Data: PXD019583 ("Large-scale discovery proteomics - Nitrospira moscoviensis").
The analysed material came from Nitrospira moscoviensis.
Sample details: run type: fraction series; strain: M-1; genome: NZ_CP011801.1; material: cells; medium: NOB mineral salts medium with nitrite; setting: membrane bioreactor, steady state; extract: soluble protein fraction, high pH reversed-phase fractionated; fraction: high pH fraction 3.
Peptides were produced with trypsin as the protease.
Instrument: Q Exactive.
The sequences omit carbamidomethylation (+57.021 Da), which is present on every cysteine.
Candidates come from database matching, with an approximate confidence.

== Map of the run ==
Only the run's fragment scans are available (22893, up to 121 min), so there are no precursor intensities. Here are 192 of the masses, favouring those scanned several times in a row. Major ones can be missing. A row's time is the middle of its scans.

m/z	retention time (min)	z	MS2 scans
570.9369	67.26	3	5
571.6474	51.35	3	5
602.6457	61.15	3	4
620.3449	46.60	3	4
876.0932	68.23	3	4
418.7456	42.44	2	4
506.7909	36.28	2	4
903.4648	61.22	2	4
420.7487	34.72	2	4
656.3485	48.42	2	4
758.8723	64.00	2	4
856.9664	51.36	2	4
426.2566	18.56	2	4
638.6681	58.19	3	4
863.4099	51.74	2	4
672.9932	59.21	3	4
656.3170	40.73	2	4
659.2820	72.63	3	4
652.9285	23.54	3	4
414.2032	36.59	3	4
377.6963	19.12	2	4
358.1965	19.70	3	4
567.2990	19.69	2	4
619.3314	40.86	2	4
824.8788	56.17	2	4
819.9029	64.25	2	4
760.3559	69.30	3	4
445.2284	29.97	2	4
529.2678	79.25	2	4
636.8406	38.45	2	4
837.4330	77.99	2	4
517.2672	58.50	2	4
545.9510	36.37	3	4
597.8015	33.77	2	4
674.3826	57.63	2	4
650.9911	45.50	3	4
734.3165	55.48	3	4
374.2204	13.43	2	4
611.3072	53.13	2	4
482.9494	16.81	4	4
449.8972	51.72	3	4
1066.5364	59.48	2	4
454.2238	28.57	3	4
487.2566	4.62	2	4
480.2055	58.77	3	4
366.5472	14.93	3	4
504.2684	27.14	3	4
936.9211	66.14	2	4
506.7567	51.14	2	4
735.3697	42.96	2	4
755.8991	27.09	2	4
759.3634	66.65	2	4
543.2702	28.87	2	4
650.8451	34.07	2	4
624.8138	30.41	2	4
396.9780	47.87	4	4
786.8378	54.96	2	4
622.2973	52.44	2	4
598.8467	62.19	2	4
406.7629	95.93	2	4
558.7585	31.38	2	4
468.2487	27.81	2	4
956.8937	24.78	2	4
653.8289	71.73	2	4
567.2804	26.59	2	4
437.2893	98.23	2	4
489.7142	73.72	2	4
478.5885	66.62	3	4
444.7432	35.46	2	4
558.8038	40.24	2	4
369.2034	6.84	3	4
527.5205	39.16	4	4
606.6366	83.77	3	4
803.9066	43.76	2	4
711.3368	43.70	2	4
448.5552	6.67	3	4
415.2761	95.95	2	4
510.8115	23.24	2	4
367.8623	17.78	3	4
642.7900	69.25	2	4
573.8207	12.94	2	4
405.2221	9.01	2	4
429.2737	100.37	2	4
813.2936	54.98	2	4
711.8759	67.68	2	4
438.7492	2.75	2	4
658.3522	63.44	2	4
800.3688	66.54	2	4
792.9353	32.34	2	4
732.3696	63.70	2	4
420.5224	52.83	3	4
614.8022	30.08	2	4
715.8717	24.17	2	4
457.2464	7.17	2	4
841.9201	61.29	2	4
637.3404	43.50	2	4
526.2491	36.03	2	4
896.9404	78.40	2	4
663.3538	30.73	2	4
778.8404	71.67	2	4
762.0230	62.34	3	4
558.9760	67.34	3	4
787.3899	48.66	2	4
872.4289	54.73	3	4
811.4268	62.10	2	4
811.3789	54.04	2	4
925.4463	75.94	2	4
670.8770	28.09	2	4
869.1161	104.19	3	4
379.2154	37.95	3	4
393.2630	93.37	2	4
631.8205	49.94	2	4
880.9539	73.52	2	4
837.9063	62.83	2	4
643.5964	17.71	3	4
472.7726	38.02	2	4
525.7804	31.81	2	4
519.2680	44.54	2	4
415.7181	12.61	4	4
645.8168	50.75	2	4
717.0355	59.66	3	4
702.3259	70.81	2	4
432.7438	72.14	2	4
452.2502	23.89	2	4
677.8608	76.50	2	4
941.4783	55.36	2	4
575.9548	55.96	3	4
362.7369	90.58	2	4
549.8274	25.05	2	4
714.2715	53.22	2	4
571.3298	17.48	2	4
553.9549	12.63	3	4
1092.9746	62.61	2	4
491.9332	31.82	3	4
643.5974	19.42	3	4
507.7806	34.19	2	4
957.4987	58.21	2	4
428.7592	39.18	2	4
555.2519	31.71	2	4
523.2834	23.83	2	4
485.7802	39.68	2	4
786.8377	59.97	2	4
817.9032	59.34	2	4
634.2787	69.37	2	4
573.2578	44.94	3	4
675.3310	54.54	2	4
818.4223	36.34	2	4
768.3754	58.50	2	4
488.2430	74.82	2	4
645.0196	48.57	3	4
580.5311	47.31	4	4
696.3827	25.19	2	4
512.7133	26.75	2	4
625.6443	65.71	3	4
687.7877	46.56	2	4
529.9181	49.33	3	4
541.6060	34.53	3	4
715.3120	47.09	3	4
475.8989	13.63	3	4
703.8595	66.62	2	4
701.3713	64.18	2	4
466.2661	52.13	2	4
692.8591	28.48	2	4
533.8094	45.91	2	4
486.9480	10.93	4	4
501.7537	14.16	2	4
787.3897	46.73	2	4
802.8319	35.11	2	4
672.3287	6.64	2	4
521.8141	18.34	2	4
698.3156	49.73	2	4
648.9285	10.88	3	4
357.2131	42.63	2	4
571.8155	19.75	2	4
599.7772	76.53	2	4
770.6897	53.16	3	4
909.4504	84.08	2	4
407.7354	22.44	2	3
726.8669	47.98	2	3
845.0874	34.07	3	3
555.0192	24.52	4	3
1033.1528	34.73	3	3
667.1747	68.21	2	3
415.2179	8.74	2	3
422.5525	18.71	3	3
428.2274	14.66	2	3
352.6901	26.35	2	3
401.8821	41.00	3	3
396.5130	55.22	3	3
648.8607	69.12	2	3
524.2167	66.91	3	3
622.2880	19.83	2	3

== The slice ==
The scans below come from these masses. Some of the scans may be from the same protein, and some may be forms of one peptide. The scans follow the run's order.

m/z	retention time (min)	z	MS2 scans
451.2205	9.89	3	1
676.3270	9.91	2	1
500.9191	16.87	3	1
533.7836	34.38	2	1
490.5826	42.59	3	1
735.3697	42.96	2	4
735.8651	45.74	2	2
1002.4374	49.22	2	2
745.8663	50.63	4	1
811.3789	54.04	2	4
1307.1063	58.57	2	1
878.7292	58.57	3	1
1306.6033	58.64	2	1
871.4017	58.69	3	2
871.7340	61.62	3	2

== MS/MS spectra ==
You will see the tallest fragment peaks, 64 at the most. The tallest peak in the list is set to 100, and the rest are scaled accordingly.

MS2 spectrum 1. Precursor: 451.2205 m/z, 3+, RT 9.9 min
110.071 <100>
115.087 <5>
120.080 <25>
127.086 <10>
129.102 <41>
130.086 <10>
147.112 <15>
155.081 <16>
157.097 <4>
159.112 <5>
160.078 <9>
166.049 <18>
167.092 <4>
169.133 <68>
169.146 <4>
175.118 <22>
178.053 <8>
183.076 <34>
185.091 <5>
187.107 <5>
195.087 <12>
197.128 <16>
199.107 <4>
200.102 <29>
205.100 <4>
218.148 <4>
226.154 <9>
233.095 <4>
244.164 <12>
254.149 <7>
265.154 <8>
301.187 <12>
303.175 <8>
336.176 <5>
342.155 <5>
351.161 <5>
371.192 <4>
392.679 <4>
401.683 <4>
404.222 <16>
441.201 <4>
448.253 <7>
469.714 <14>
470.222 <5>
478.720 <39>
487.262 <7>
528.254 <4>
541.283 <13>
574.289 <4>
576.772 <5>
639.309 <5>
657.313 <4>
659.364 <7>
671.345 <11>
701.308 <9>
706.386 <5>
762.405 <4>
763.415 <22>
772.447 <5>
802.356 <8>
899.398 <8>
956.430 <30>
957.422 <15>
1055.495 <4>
Matched peaks: 175.118 (y1) | 303.175 (y3) | 404.222 (y4) | 541.283 (y5) | 701.308 (y6) | 351.161 (y6++) | 802.356 (y7) | 401.683 (y7++) | 899.398 (y8) | 956.430 (y9) | 478.720 (y9++) | 1055.495 (y10) | 528.254 (y10++) | 576.772 (y11++) | 200.102 (b2) | 342.155 (y6-H2O++) | 392.679 (y7-H2O++) | 441.201 (y8-H2O++) | 469.714 (y9-H2O++) | 183.076 (b2-NH3) | 127.086 (GP-CO internal) | 129.102 (VG-CO internal) | 155.081 (GP internal) | 157.097 (VG internal) | 169.133 (PV-CO internal) | 197.128 (PV internal) | 199.107 (PT internal) | 254.149 (PVG internal) | 110.071 (imm(H))
Proposed peptide: AQPVGPTCHTGAR (prob. 0.99)

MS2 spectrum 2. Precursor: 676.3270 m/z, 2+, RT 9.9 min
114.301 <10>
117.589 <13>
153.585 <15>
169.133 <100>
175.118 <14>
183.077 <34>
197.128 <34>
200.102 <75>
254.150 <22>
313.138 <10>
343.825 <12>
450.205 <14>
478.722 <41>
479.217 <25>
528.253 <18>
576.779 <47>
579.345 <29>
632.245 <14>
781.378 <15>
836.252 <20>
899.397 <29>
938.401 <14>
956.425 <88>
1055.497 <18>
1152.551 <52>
Same neutral mass as scan 1, at another charge and at about the same time. The peaks in common include scan 1's b2, y1, y8, y9, y9++, y10, y10++ and y11++.
Matched peaks: 175.118 (y1) | 899.397 (y8) | 450.205 (y8++) | 956.425 (y9) | 478.722 (y9++) | 1055.497 (y10) | 528.253 (y10++) | 1152.551 (y11) | 576.779 (y11++) | 200.102 (b2) | 183.077 (b2-NH3) | 169.133 (PV-CO internal) | 197.128 (PV internal) | 254.150 (PVG internal)
Proposed peptide: AQPVGPTCHTGAR (prob. 0.90)

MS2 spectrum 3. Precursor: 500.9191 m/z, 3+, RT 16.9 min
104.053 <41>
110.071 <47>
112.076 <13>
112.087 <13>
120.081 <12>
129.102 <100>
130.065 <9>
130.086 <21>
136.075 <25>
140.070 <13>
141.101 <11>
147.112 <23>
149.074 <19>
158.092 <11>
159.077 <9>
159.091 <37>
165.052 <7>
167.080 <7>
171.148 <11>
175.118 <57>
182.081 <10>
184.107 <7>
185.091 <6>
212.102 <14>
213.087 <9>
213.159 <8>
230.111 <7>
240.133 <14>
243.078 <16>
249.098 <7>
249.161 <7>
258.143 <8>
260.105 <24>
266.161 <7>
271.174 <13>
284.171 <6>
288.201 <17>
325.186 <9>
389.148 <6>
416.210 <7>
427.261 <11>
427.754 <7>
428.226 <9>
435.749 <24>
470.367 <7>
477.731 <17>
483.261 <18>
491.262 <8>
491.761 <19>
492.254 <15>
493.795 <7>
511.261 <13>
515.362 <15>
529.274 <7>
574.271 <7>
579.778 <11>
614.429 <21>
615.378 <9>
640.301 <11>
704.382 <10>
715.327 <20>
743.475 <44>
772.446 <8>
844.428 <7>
Matched peaks: 147.112 (y1) | 284.171 (y2) | 428.226 (y4) | 715.327 (y7) | 579.778 (y10++) | 230.111 (b2) | 529.274 (b4) | 129.102 (y1-H2O) | 130.086 (y1-NH3) | 266.161 (y2-H2O) | 212.102 (b2-H2O) | 213.087 (b2-NH3) | 325.186 (b3-H2O) | 511.261 (b4-H2O) | 640.301 (b5-H2O) | 477.731 (b8-H2O++) | 416.210 (KGET internal) | 110.071 (imm(H)) | 159.091 (imm(W))
Proposed peptide: QTLWEKGETSGHK (prob. 0.99)
Further peaks fit a co-eluting peptide: MQEVVLRK (2+), giving 260.105 (b2) | 389.148 (b3) | 515.362 (y4) | 614.429 (y5) | 743.475 (y6)

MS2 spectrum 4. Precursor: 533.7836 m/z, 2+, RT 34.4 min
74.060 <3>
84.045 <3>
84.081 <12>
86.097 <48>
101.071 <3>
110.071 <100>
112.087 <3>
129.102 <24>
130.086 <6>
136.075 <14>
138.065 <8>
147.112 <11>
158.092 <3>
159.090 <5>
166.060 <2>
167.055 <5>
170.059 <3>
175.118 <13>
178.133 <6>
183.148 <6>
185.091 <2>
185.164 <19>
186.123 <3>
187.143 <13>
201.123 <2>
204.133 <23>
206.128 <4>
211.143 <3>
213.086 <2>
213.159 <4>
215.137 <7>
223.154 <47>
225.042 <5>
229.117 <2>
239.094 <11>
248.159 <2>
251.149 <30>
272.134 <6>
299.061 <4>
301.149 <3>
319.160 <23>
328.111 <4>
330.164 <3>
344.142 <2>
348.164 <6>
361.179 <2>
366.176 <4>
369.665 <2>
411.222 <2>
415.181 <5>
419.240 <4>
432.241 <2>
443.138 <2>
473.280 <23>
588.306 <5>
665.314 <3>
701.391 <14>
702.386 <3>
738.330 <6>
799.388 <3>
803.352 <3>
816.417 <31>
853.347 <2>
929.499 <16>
Matched peaks: 175.118 (y1) | 473.280 (y4) | 588.306 (y5) | 701.391 (y6) | 816.417 (y7) | 929.499 (y8) | 251.149 (b2) | 366.176 (b3) | 158.092 (y1-NH3) | 272.134 (y2-NH3) | 799.388 (y7-NH3) | 348.164 (b3-H2O) | 223.154 (a2) | 201.123 (LD-CO internal) | 229.117 (LD internal) | 344.142 (DLD internal) | 415.181 (DLDA internal) | 86.097 (imm(L/I)) | 110.071 (imm(H)) | 112.087 (imm(R-NH3))
Proposed peptide: HLDLDAINR (prob. 0.99)

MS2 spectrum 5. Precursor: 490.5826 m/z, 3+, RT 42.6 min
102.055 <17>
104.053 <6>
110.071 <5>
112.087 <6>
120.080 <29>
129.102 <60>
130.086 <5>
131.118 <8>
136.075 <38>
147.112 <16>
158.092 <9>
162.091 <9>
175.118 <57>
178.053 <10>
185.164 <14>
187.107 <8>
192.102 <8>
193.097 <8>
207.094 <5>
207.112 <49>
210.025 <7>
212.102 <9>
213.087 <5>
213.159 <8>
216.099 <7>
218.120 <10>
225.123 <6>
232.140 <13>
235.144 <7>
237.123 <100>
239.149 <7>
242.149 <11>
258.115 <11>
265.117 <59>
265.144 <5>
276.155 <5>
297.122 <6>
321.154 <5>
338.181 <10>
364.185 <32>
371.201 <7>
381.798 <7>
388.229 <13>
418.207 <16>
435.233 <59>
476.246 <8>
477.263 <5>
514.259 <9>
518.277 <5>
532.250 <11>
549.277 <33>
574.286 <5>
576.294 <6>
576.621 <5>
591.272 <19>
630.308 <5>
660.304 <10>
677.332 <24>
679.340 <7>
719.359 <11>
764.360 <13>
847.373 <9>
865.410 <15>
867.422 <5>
Matched peaks: 175.118 (y1) | 338.181 (y2) | 435.233 (y3) | 218.120 (y3++) | 549.277 (y4) | 677.332 (y5) | 764.360 (y6) | 865.410 (y7) | 265.117 (b2) | 364.185 (b3) | 158.092 (y1-NH3) | 321.154 (y2-NH3) | 418.207 (y3-NH3) | 532.250 (y4-NH3) | 660.304 (y5-NH3) | 237.123 (a2) | 185.164 (VL-CO internal) | 212.102 (NP internal) | 213.159 (VL internal) | 216.099 (SQ internal) | 242.149 (LQ internal) | 112.087 (imm(R-NH3)) | 136.075 (imm(Y))
Proposed peptide: TYVLQTSQNPYR (prob. 0.99)

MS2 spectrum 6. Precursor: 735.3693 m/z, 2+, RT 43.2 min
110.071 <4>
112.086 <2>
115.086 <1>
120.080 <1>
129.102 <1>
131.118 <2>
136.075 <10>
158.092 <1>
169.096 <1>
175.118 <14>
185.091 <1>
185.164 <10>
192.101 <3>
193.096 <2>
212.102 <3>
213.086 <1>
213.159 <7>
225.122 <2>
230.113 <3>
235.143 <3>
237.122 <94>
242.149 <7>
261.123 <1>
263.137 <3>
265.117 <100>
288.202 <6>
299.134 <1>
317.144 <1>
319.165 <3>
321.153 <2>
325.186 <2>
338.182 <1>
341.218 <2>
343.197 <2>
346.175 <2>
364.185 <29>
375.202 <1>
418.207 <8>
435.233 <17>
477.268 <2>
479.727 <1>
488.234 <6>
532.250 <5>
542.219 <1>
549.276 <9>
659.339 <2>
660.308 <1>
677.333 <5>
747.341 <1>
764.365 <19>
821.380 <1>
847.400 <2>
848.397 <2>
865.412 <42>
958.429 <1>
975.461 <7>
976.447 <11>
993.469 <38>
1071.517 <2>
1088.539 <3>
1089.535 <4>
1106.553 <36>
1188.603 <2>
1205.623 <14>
Same neutral mass as scan 5, in a different charge state. Recurring here: scan 5's b3, y1, y2, y3, y4, y5, y6 and y7.
Matched peaks: 175.118 (y1) | 338.182 (y2) | 435.233 (y3) | 549.276 (y4) | 677.333 (y5) | 764.365 (y6) | 865.412 (y7) | 993.469 (y8) | 1106.553 (y9) | 1205.623 (y10) | 265.117 (b2) | 364.185 (b3) | 477.268 (b4) | 158.092 (y1-NH3) | 321.153 (y2-NH3) | 418.207 (y3-NH3) | 532.250 (y4-NH3) | 660.308 (y5-NH3) | 747.341 (y6-NH3) | 847.400 (y7-H2O) | 975.461 (y8-H2O) | 976.447 (y8-NH3) | 488.234 (y8-H2O++) | 1088.539 (y9-H2O) | 1089.535 (y9-NH3) | 1188.603 (y10-NH3) | 346.175 (b3-H2O) | 237.122 (a2) | 185.164 (VL-CO internal) | 212.102 (NP internal) | 213.159 (VL internal) | 230.113 (QT internal) | 235.143 (YV-CO internal) | 242.149 (LQ internal) | 261.123 (PY internal) | 263.137 (YV internal) | 299.134 (QTS-H2O internal) | 317.144 (QTS internal) | 325.186 (LQT-H2O internal) | 341.218 (VLQ internal) | 343.197 (LQT internal) | 112.086 (imm(R-NH3)) | 136.075 (imm(Y)) | 848.397 (y7-H2O M+1)
Proposed peptide: TYVLQTSQNPYR (prob. 0.99)

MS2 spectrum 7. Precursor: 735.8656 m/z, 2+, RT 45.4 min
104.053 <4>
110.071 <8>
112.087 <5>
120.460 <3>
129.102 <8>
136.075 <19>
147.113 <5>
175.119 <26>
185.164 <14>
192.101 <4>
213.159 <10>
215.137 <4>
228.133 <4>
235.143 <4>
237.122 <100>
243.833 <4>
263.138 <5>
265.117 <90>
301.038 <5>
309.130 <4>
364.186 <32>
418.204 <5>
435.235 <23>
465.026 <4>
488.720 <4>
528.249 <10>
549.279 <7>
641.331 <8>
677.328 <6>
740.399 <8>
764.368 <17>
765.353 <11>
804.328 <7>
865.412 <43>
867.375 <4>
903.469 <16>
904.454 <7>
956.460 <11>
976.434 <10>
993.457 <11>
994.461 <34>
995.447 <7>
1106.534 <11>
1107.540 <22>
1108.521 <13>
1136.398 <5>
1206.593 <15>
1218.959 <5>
Against scan 5, this peptide measures about 0.99 Da heavier. The peaks in common include scan 5's b2, b3, y1, y3, y4, y5, y6 and y7.
Matched peaks: 175.119 (y1) | 435.235 (y3) | 549.279 (y4) | 677.328 (y5) | 764.368 (y6) | 865.412 (y7) | 994.461 (y8) | 1107.540 (y9) | 1206.593 (y10) | 265.117 (b2) | 364.186 (b3) | 418.204 (y3-NH3) | 976.434 (y8-H2O) | 488.720 (y8-H2O++) | 237.122 (a2) | 185.164 (VL-CO internal) | 213.159 (VL internal) | 235.143 (YV-CO internal) | 263.138 (YV internal) | 112.087 (imm(R-NH3)) | 136.075 (imm(Y))
Proposed peptide: TYVLQ[Deamidated]TSQNPYR (prob. 0.90)

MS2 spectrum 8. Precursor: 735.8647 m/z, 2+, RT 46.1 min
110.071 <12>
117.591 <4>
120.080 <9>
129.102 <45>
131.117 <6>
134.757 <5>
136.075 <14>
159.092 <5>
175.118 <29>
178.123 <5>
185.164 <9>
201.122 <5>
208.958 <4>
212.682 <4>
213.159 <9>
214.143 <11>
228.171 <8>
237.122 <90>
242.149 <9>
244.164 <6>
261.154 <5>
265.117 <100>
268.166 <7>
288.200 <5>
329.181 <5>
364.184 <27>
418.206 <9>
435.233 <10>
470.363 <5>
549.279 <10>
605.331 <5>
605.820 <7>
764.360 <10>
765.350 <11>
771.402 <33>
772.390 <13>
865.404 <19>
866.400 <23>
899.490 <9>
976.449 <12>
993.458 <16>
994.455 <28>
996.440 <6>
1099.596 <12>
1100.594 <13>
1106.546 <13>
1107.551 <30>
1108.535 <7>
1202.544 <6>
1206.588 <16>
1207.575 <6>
The same precursor as scan 7. A modification may sit on another residue here, which would move the fragments between the two sites. Recurring here: scan 7's b2, b3, y1, y3, y4, y8, y9 and y10.
Matched peaks: 175.118 (y1) | 435.233 (y3) | 549.279 (y4) | 765.350 (y6) | 866.400 (y7) | 994.455 (y8) | 1107.551 (y9) | 1206.588 (y10) | 265.117 (b2) | 364.184 (b3) | 605.331 (b5) | 418.206 (y3-NH3) | 976.449 (y8-H2O) | 237.122 (a2) | 185.164 (VL-CO internal) | 213.159 (VL internal) | 242.149 (LQ internal) | 136.075 (imm(Y))
Proposed peptide: TYVLQTSQ[Deamidated]NPYR (prob. 0.65); or TYVLQTSQN[Deamidated]PYR (prob. 0.20); or TYVLQ[Deamidated]TSQNPYR (prob. 0.10)
Localization is not certain.

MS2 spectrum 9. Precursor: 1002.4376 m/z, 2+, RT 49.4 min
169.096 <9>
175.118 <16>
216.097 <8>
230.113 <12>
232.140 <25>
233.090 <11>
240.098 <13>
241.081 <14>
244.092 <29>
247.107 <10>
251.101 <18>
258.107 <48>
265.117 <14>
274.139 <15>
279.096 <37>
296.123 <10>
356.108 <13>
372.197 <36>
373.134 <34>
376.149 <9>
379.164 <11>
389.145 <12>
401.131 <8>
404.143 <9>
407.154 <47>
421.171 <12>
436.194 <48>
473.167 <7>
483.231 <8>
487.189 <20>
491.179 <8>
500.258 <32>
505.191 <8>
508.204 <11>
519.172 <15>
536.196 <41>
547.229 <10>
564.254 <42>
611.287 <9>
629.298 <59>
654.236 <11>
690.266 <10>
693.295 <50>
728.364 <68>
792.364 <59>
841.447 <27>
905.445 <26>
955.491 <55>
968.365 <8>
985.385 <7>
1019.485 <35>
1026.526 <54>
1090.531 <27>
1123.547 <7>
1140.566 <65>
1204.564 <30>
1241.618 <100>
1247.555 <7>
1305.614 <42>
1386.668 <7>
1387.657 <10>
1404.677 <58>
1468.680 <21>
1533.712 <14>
Matched peaks: 175.118 (y1) | 232.140 (y2) | 436.194 (y4) | 564.254 (y5) | 693.295 (y6) | 792.364 (y7) | 905.445 (y8) | 1019.485 (y9) | 1090.531 (y10) | 1204.564 (y11) | 1305.614 (y12) | 1468.680 (y13) | 279.096 (b2) | 407.154 (b3) | 536.196 (b4) | 985.385 (b8) | 372.197 (y4-CH4SO) | 500.258 (y5-CH4SO) | 547.229 (y5-NH3) | 629.298 (y6-CH4SO) | 728.364 (y7-CH4SO) | 841.447 (y8-CH4SO) | 955.491 (y9-CH4SO) | 1026.526 (y10-CH4SO) | 1140.566 (y11-CH4SO) | 1241.618 (y12-CH4SO) | 1404.677 (y13-CH4SO) | 1533.712 (y14-CH4SO) | 389.145 (b3-H2O) | 519.172 (b4-NH3) | 968.365 (b8-NH3) | 251.101 (a2) | 379.164 (a3) | 508.204 (a4) | 373.134 (DQE internal) | 421.171 (QEY internal)
Proposed peptide: YDQEYTNANIVEQGM[Oxidation]GR (prob. 0.99)

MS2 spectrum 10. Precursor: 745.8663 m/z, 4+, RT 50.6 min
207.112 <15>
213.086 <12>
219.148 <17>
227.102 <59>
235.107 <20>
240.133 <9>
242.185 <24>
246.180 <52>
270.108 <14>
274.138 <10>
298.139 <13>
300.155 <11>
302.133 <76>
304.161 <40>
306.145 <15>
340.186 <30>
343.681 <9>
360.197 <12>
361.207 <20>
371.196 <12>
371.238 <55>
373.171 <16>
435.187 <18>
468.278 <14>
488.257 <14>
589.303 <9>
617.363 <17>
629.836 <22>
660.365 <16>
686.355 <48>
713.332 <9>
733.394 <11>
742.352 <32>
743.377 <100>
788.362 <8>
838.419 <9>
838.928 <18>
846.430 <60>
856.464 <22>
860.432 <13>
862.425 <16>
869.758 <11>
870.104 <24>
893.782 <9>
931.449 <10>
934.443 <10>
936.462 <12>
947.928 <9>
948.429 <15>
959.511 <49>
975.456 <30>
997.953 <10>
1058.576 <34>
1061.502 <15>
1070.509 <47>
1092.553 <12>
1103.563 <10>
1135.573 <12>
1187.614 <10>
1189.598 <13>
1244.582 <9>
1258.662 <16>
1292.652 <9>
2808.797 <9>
Matched peaks: -
Proposed peptide: no confident match

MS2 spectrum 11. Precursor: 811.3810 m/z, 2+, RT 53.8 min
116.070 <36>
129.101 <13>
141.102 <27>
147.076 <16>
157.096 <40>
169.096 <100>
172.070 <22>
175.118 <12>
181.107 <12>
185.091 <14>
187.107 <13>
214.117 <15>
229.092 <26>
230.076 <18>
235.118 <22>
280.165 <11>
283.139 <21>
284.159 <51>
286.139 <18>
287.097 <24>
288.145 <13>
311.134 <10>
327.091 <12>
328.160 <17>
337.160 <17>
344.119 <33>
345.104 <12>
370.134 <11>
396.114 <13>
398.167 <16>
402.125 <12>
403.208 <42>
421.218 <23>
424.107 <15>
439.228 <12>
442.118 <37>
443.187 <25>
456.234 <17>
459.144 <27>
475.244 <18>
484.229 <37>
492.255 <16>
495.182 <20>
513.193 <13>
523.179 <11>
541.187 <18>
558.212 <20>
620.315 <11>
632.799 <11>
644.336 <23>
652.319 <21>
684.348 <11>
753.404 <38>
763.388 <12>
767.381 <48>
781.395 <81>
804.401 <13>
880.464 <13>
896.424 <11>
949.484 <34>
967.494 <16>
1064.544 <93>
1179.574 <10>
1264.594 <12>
Matched peaks: 116.070 (y1) | 187.107 (y2) | 284.159 (y3) | 421.218 (y4) | 492.255 (y5) | 620.315 (y6) | 767.381 (y7) | 880.464 (y8) | 967.494 (y9) | 1064.544 (y10) | 1179.574 (y11) | 157.096 (b2) | 214.117 (b3) | 328.160 (b4) | 443.187 (b5) | 558.212 (b6) | 169.096 (y2-H2O) | 403.208 (y4-H2O) | 949.484 (y9-H2O) | 475.244 (y9-H2O++) | 311.134 (b4-NH3) | 541.187 (b6-NH3) | 129.101 (a2) | 229.092 (GGN internal) | 287.097 (GND internal) | 337.160 (QAH internal) | 344.119 (GGND internal) | 345.104 (NDD internal) | 402.125 (GNDD internal) | 484.229 (FQAH internal) | 644.336 (PSIFQA internal)
Proposed peptide: VGGNDDPSIFQAHPAP (prob. 0.99)

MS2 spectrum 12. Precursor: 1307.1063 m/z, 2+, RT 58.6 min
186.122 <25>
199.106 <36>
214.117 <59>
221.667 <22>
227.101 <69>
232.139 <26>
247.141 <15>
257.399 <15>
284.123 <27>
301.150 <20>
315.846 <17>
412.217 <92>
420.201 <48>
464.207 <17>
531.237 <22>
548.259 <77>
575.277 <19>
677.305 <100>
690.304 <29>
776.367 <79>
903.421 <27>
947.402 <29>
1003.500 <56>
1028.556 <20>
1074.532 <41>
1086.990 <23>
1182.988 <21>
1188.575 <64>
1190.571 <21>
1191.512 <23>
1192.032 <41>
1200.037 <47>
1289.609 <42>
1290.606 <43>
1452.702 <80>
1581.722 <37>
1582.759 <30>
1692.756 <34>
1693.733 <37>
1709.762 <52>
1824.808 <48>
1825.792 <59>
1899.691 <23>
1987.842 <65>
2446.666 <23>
Matched peaks: 232.139 (y2) | 420.201 (y4) | 548.259 (y5) | 677.305 (y6) | 776.367 (y7) | 1003.500 (y9) | 1074.532 (y10) | 1188.575 (y11) | 1289.609 (y12) | 1452.702 (y13) | 1581.722 (y14) | 1709.762 (y15) | 1824.808 (y16) | 1987.842 (y17) | 1086.990 (y19++) | 1200.037 (y21++) | 214.117 (b2) | 903.421 (b8) | 531.237 (y5-NH3) | 1692.756 (y15-NH3) | 1191.512 (y21-NH3++) | 186.122 (a2) | 199.106 (PE-CO internal) | 227.101 (PE internal) | 284.123 (PEG internal) | 412.217 (PEGK internal) | 575.277 (PEGKY internal) | 690.304 (PEGKYD internal) | 1290.606 (y12 M+1)
Proposed peptide: VNPEGKYDQEYTNANIVEQGMGR as its M+1 isotope (prob. 0.99)

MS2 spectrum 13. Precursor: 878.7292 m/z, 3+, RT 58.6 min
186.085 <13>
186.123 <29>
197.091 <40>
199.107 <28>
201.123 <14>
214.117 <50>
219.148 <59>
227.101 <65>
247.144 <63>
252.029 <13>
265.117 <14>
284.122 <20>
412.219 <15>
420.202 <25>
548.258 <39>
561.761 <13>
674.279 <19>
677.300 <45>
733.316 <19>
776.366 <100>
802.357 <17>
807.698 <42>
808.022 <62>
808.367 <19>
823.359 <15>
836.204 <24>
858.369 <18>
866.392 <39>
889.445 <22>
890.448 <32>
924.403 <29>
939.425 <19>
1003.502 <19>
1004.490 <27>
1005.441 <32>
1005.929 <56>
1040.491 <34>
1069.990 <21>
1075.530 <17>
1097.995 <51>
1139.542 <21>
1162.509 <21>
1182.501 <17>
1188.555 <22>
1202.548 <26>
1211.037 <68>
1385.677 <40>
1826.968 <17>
Matched peaks: 420.202 (y4) | 548.258 (y5) | 677.300 (y6) | 776.366 (y7) | 889.445 (y8) | 1003.502 (y9) | 802.357 (y14++) | 866.392 (y15++) | 1005.441 (y17++) | 1097.995 (y19++) | 1162.509 (y20++) | 1211.037 (y21++) | 807.698 (y21+++) | 214.117 (b2) | 1182.501 (b10) | 197.091 (b2-NH3) | 186.123 (a2) | 186.085 (NA internal) | 199.107 (PE-CO internal) | 227.101 (PE internal) | 265.117 (YT internal) | 284.122 (PEG internal) | 412.219 (PEGK internal)
Proposed peptide: VNPEGKYDQEYTNANIVEQGMGR and a sodium ion in place of a proton (+21.982 Da), position not fixed by the fragments (prob. 0.90)

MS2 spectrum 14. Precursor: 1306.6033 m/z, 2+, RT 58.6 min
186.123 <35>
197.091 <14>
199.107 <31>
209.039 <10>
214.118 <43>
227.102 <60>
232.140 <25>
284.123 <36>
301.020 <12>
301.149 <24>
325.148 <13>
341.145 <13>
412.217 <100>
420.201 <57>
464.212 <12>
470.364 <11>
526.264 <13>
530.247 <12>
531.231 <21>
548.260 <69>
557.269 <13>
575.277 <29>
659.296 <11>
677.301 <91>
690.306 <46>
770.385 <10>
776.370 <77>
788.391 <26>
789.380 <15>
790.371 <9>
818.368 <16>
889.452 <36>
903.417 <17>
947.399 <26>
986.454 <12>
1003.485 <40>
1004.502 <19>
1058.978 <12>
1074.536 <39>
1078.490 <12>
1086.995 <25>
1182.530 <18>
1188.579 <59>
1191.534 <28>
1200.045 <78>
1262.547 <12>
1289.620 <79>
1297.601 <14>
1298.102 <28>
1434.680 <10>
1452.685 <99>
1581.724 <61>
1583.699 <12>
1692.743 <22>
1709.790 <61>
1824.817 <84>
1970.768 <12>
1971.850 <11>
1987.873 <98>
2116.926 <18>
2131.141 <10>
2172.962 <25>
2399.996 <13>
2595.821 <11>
Against scan 13, the neutral mass is about 21.97 Da lighter. Shared peaks include scan 13's b2, y4, y5, y6, y7 and y8. Shifted by that mass, divided by the ion's charge: scan 13's y19++ to 1086.995, y21++ to 1200.045.
Matched peaks: 232.140 (y2) | 420.201 (y4) | 548.260 (y5) | 677.301 (y6) | 776.370 (y7) | 889.452 (y8) | 1074.536 (y10) | 1188.579 (y11) | 1289.620 (y12) | 1452.685 (y13) | 1581.724 (y14) | 1709.790 (y15) | 1824.817 (y16) | 1987.873 (y17) | 1086.995 (y19++) | 1200.045 (y21++) | 214.118 (b2) | 788.391 (b7) | 903.417 (b8) | 531.231 (y5-NH3) | 659.296 (y6-H2O) | 1434.680 (y13-H2O) | 1078.490 (y19-NH3++) | 1191.534 (y21-NH3++) | 197.091 (b2-NH3) | 770.385 (b7-H2O) | 1182.530 (b21-NH3++) | 186.123 (a2) | 1297.601 (precursor-H2O++) | 199.107 (PE-CO internal) | 227.102 (PE internal) | 284.123 (PEG internal) | 341.145 (NPE internal) | 412.217 (PEGK internal) | 464.212 (GKYD internal) | 575.277 (PEGKY internal) | 690.306 (PEGKYD internal) | 1298.102 (precursor-H2O++ M+1)
Proposed peptide: VNPEGKYDQEYTNANIVEQGMGR (prob. 0.99)

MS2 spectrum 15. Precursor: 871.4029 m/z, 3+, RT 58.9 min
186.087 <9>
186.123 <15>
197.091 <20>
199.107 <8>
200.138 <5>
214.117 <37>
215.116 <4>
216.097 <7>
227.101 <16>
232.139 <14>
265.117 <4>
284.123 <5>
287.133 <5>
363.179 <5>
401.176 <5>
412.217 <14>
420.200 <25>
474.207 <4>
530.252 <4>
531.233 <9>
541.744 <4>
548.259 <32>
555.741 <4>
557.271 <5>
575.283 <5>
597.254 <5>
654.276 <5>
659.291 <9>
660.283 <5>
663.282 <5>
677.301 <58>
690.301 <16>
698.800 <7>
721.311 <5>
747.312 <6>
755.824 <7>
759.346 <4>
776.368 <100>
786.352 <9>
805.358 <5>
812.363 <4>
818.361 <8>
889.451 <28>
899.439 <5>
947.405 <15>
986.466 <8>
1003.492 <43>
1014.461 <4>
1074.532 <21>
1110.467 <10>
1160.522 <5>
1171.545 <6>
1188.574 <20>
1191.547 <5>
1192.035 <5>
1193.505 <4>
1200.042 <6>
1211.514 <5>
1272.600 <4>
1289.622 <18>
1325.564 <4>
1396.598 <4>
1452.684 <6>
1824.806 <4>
Same neutral mass as scan 14, at another charge and at about the same time. Shared peaks include that scan's y7, y8, y10, y11, y12, y13, y16 and y21++.
Matched peaks: 232.139 (y2) | 363.179 (y3) | 420.200 (y4) | 548.259 (y5) | 677.301 (y6) | 776.368 (y7) | 889.451 (y8) | 1003.492 (y9) | 1074.532 (y10) | 1188.574 (y11) | 1289.622 (y12) | 1452.684 (y13) | 1824.806 (y16) | 1200.042 (y21++) | 214.117 (b2) | 1160.522 (b10) | 805.358 (b14++) | 215.116 (y2-NH3) | 531.233 (y5-NH3) | 659.291 (y6-H2O) | 759.346 (y7-NH3) | 986.466 (y9-NH3) | 1171.545 (y11-NH3) | 1272.600 (y12-NH3) | 197.091 (b2-NH3) | 186.123 (a2) | 186.087 (NA internal) | 199.107 (PE-CO internal) | 216.097 (TN internal) | 227.101 (PE internal) | 265.117 (YT internal) | 284.123 (PEG internal) | 287.133 (TNA internal) | 401.176 (TNAN internal) | 412.217 (PEGK internal) | 575.283 (PEGKY internal) | 690.301 (PEGKYD internal)
Proposed peptide: VNPEGKYDQEYTNANIVEQGMGR (prob. 0.99)

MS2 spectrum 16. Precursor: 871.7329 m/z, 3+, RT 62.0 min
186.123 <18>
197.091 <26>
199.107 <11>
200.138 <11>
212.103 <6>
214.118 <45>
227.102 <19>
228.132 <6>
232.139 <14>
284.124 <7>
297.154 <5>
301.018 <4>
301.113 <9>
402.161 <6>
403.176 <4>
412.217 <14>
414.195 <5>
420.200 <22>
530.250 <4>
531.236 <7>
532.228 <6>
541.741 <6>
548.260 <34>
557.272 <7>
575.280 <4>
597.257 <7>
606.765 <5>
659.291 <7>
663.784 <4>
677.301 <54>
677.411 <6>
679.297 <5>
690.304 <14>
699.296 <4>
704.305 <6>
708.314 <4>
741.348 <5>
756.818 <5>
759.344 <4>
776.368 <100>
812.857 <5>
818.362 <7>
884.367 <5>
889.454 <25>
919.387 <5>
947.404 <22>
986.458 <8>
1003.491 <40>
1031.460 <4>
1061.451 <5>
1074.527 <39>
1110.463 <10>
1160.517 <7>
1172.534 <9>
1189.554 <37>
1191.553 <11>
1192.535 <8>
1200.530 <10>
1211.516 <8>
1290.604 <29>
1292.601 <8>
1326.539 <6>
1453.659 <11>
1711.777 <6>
Compared with scan 14, the neutral mass is about 0.98 Da heavier. Recurring here: scan 14's b2, y2, y4, y5, y6, y7, y8 and y10. Moved by the same mass, divided by the ion's charge: that scan's y11 to 1189.554, y12 to 1290.604, y13 to 1453.659, y21++ to 1200.530.
Matched peaks: 232.139 (y2) | 420.200 (y4) | 548.260 (y5) | 677.301 (y6) | 776.368 (y7) | 889.454 (y8) | 1003.491 (y9) | 1074.527 (y10) | 1189.554 (y11) | 1290.604 (y12) | 1453.659 (y13) | 1200.530 (y21++) | 214.118 (b2) | 1031.460 (b9) | 1160.517 (b10) | 403.176 (y4-NH3) | 531.236 (y5-NH3) | 659.291 (y6-H2O) | 759.344 (y7-NH3) | 986.458 (y9-NH3) | 1172.534 (y11-NH3) | 197.091 (b2-NH3) | 704.305 (b12-NH3++) | 1211.516 (b22-NH3++) | 186.123 (a2) | 199.107 (PE-CO internal) | 200.138 (NI-CO internal) | 212.103 (NP internal) | 227.102 (PE internal) | 228.132 (NI internal) | 284.124 (PEG internal) | 301.113 (N[Deamidated]AN internal) | 402.161 (TN[Deamidated]AN internal) | 412.217 (PEGK internal) | 414.195 (N[Deamidated]ANI internal) | 575.280 (PEGKY internal) | 690.304 (PEGKYD internal)
Proposed peptide: VNPEGKYDQEYTN[Deamidated]ANIVEQGMGR (prob. 0.99)

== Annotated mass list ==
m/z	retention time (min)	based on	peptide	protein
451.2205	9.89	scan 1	AQPVGPTCHTGAR	hisI
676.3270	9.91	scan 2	AQPVGPTCHTGAR	hisI
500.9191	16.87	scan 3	QTLWEKGETSGHK	hisI
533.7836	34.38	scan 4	HLDLDAINR	Putative ABC-type transport system, ATPase and permease component (A0A0K2GIB1)
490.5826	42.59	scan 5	TYVLQTSQNPYR	Putative monohem cytochrome c (A0A0K2GGE8)
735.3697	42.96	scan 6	TYVLQTSQNPYR	Putative monohem cytochrome c (A0A0K2GGE8)
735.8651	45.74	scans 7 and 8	TYVLQ[Deamidated]TSQNPYR	Putative monohem cytochrome c (A0A0K2GGE8)
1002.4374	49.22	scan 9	YDQEYTNANIVEQGM[Oxidation]GR	Putative monohem cytochrome c (A0A0K2GGE8)
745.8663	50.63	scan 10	unassigned	-
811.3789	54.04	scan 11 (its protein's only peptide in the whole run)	VGGNDDPSIFQAHPAP	Cu-NIR (A0A0K2G7F6) (rests on one peptide)
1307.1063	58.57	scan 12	VNPEGKYDQEYTNANIVEQGMGR as its M+1 isotope	Putative monohem cytochrome c (A0A0K2GGE8)
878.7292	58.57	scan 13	VNPEGKYDQEYTNANIVEQGMGR + a sodium ion in place of a proton (+21.982 Da) (site open)	Putative monohem cytochrome c (A0A0K2GGE8)
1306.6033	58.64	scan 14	VNPEGKYDQEYTNANIVEQGMGR	Putative monohem cytochrome c (A0A0K2GGE8)
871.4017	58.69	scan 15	VNPEGKYDQEYTNANIVEQGMGR	Putative monohem cytochrome c (A0A0K2GGE8)
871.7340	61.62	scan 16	VNPEGKYDQEYTN[Deamidated]ANIVEQGMGR	Putative monohem cytochrome c (A0A0K2GGE8)

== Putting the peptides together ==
- Scans 1, 2 and 3: 2 peptides of Histidine biosynthesis bifunctional protein HisIE (hisI, A0A0K2G8U1). These scans cover residues 57-69 and 88-100 of its 230 residues.
- Scans 5, 6, 7, 8, 9, 12, 13, 14, 15 and 16: 3 peptides of Putative monohem cytochrome c (NITMOv2_3641, A0A0K2GGE8). These scans cover residues 188-222 of its 345 residues.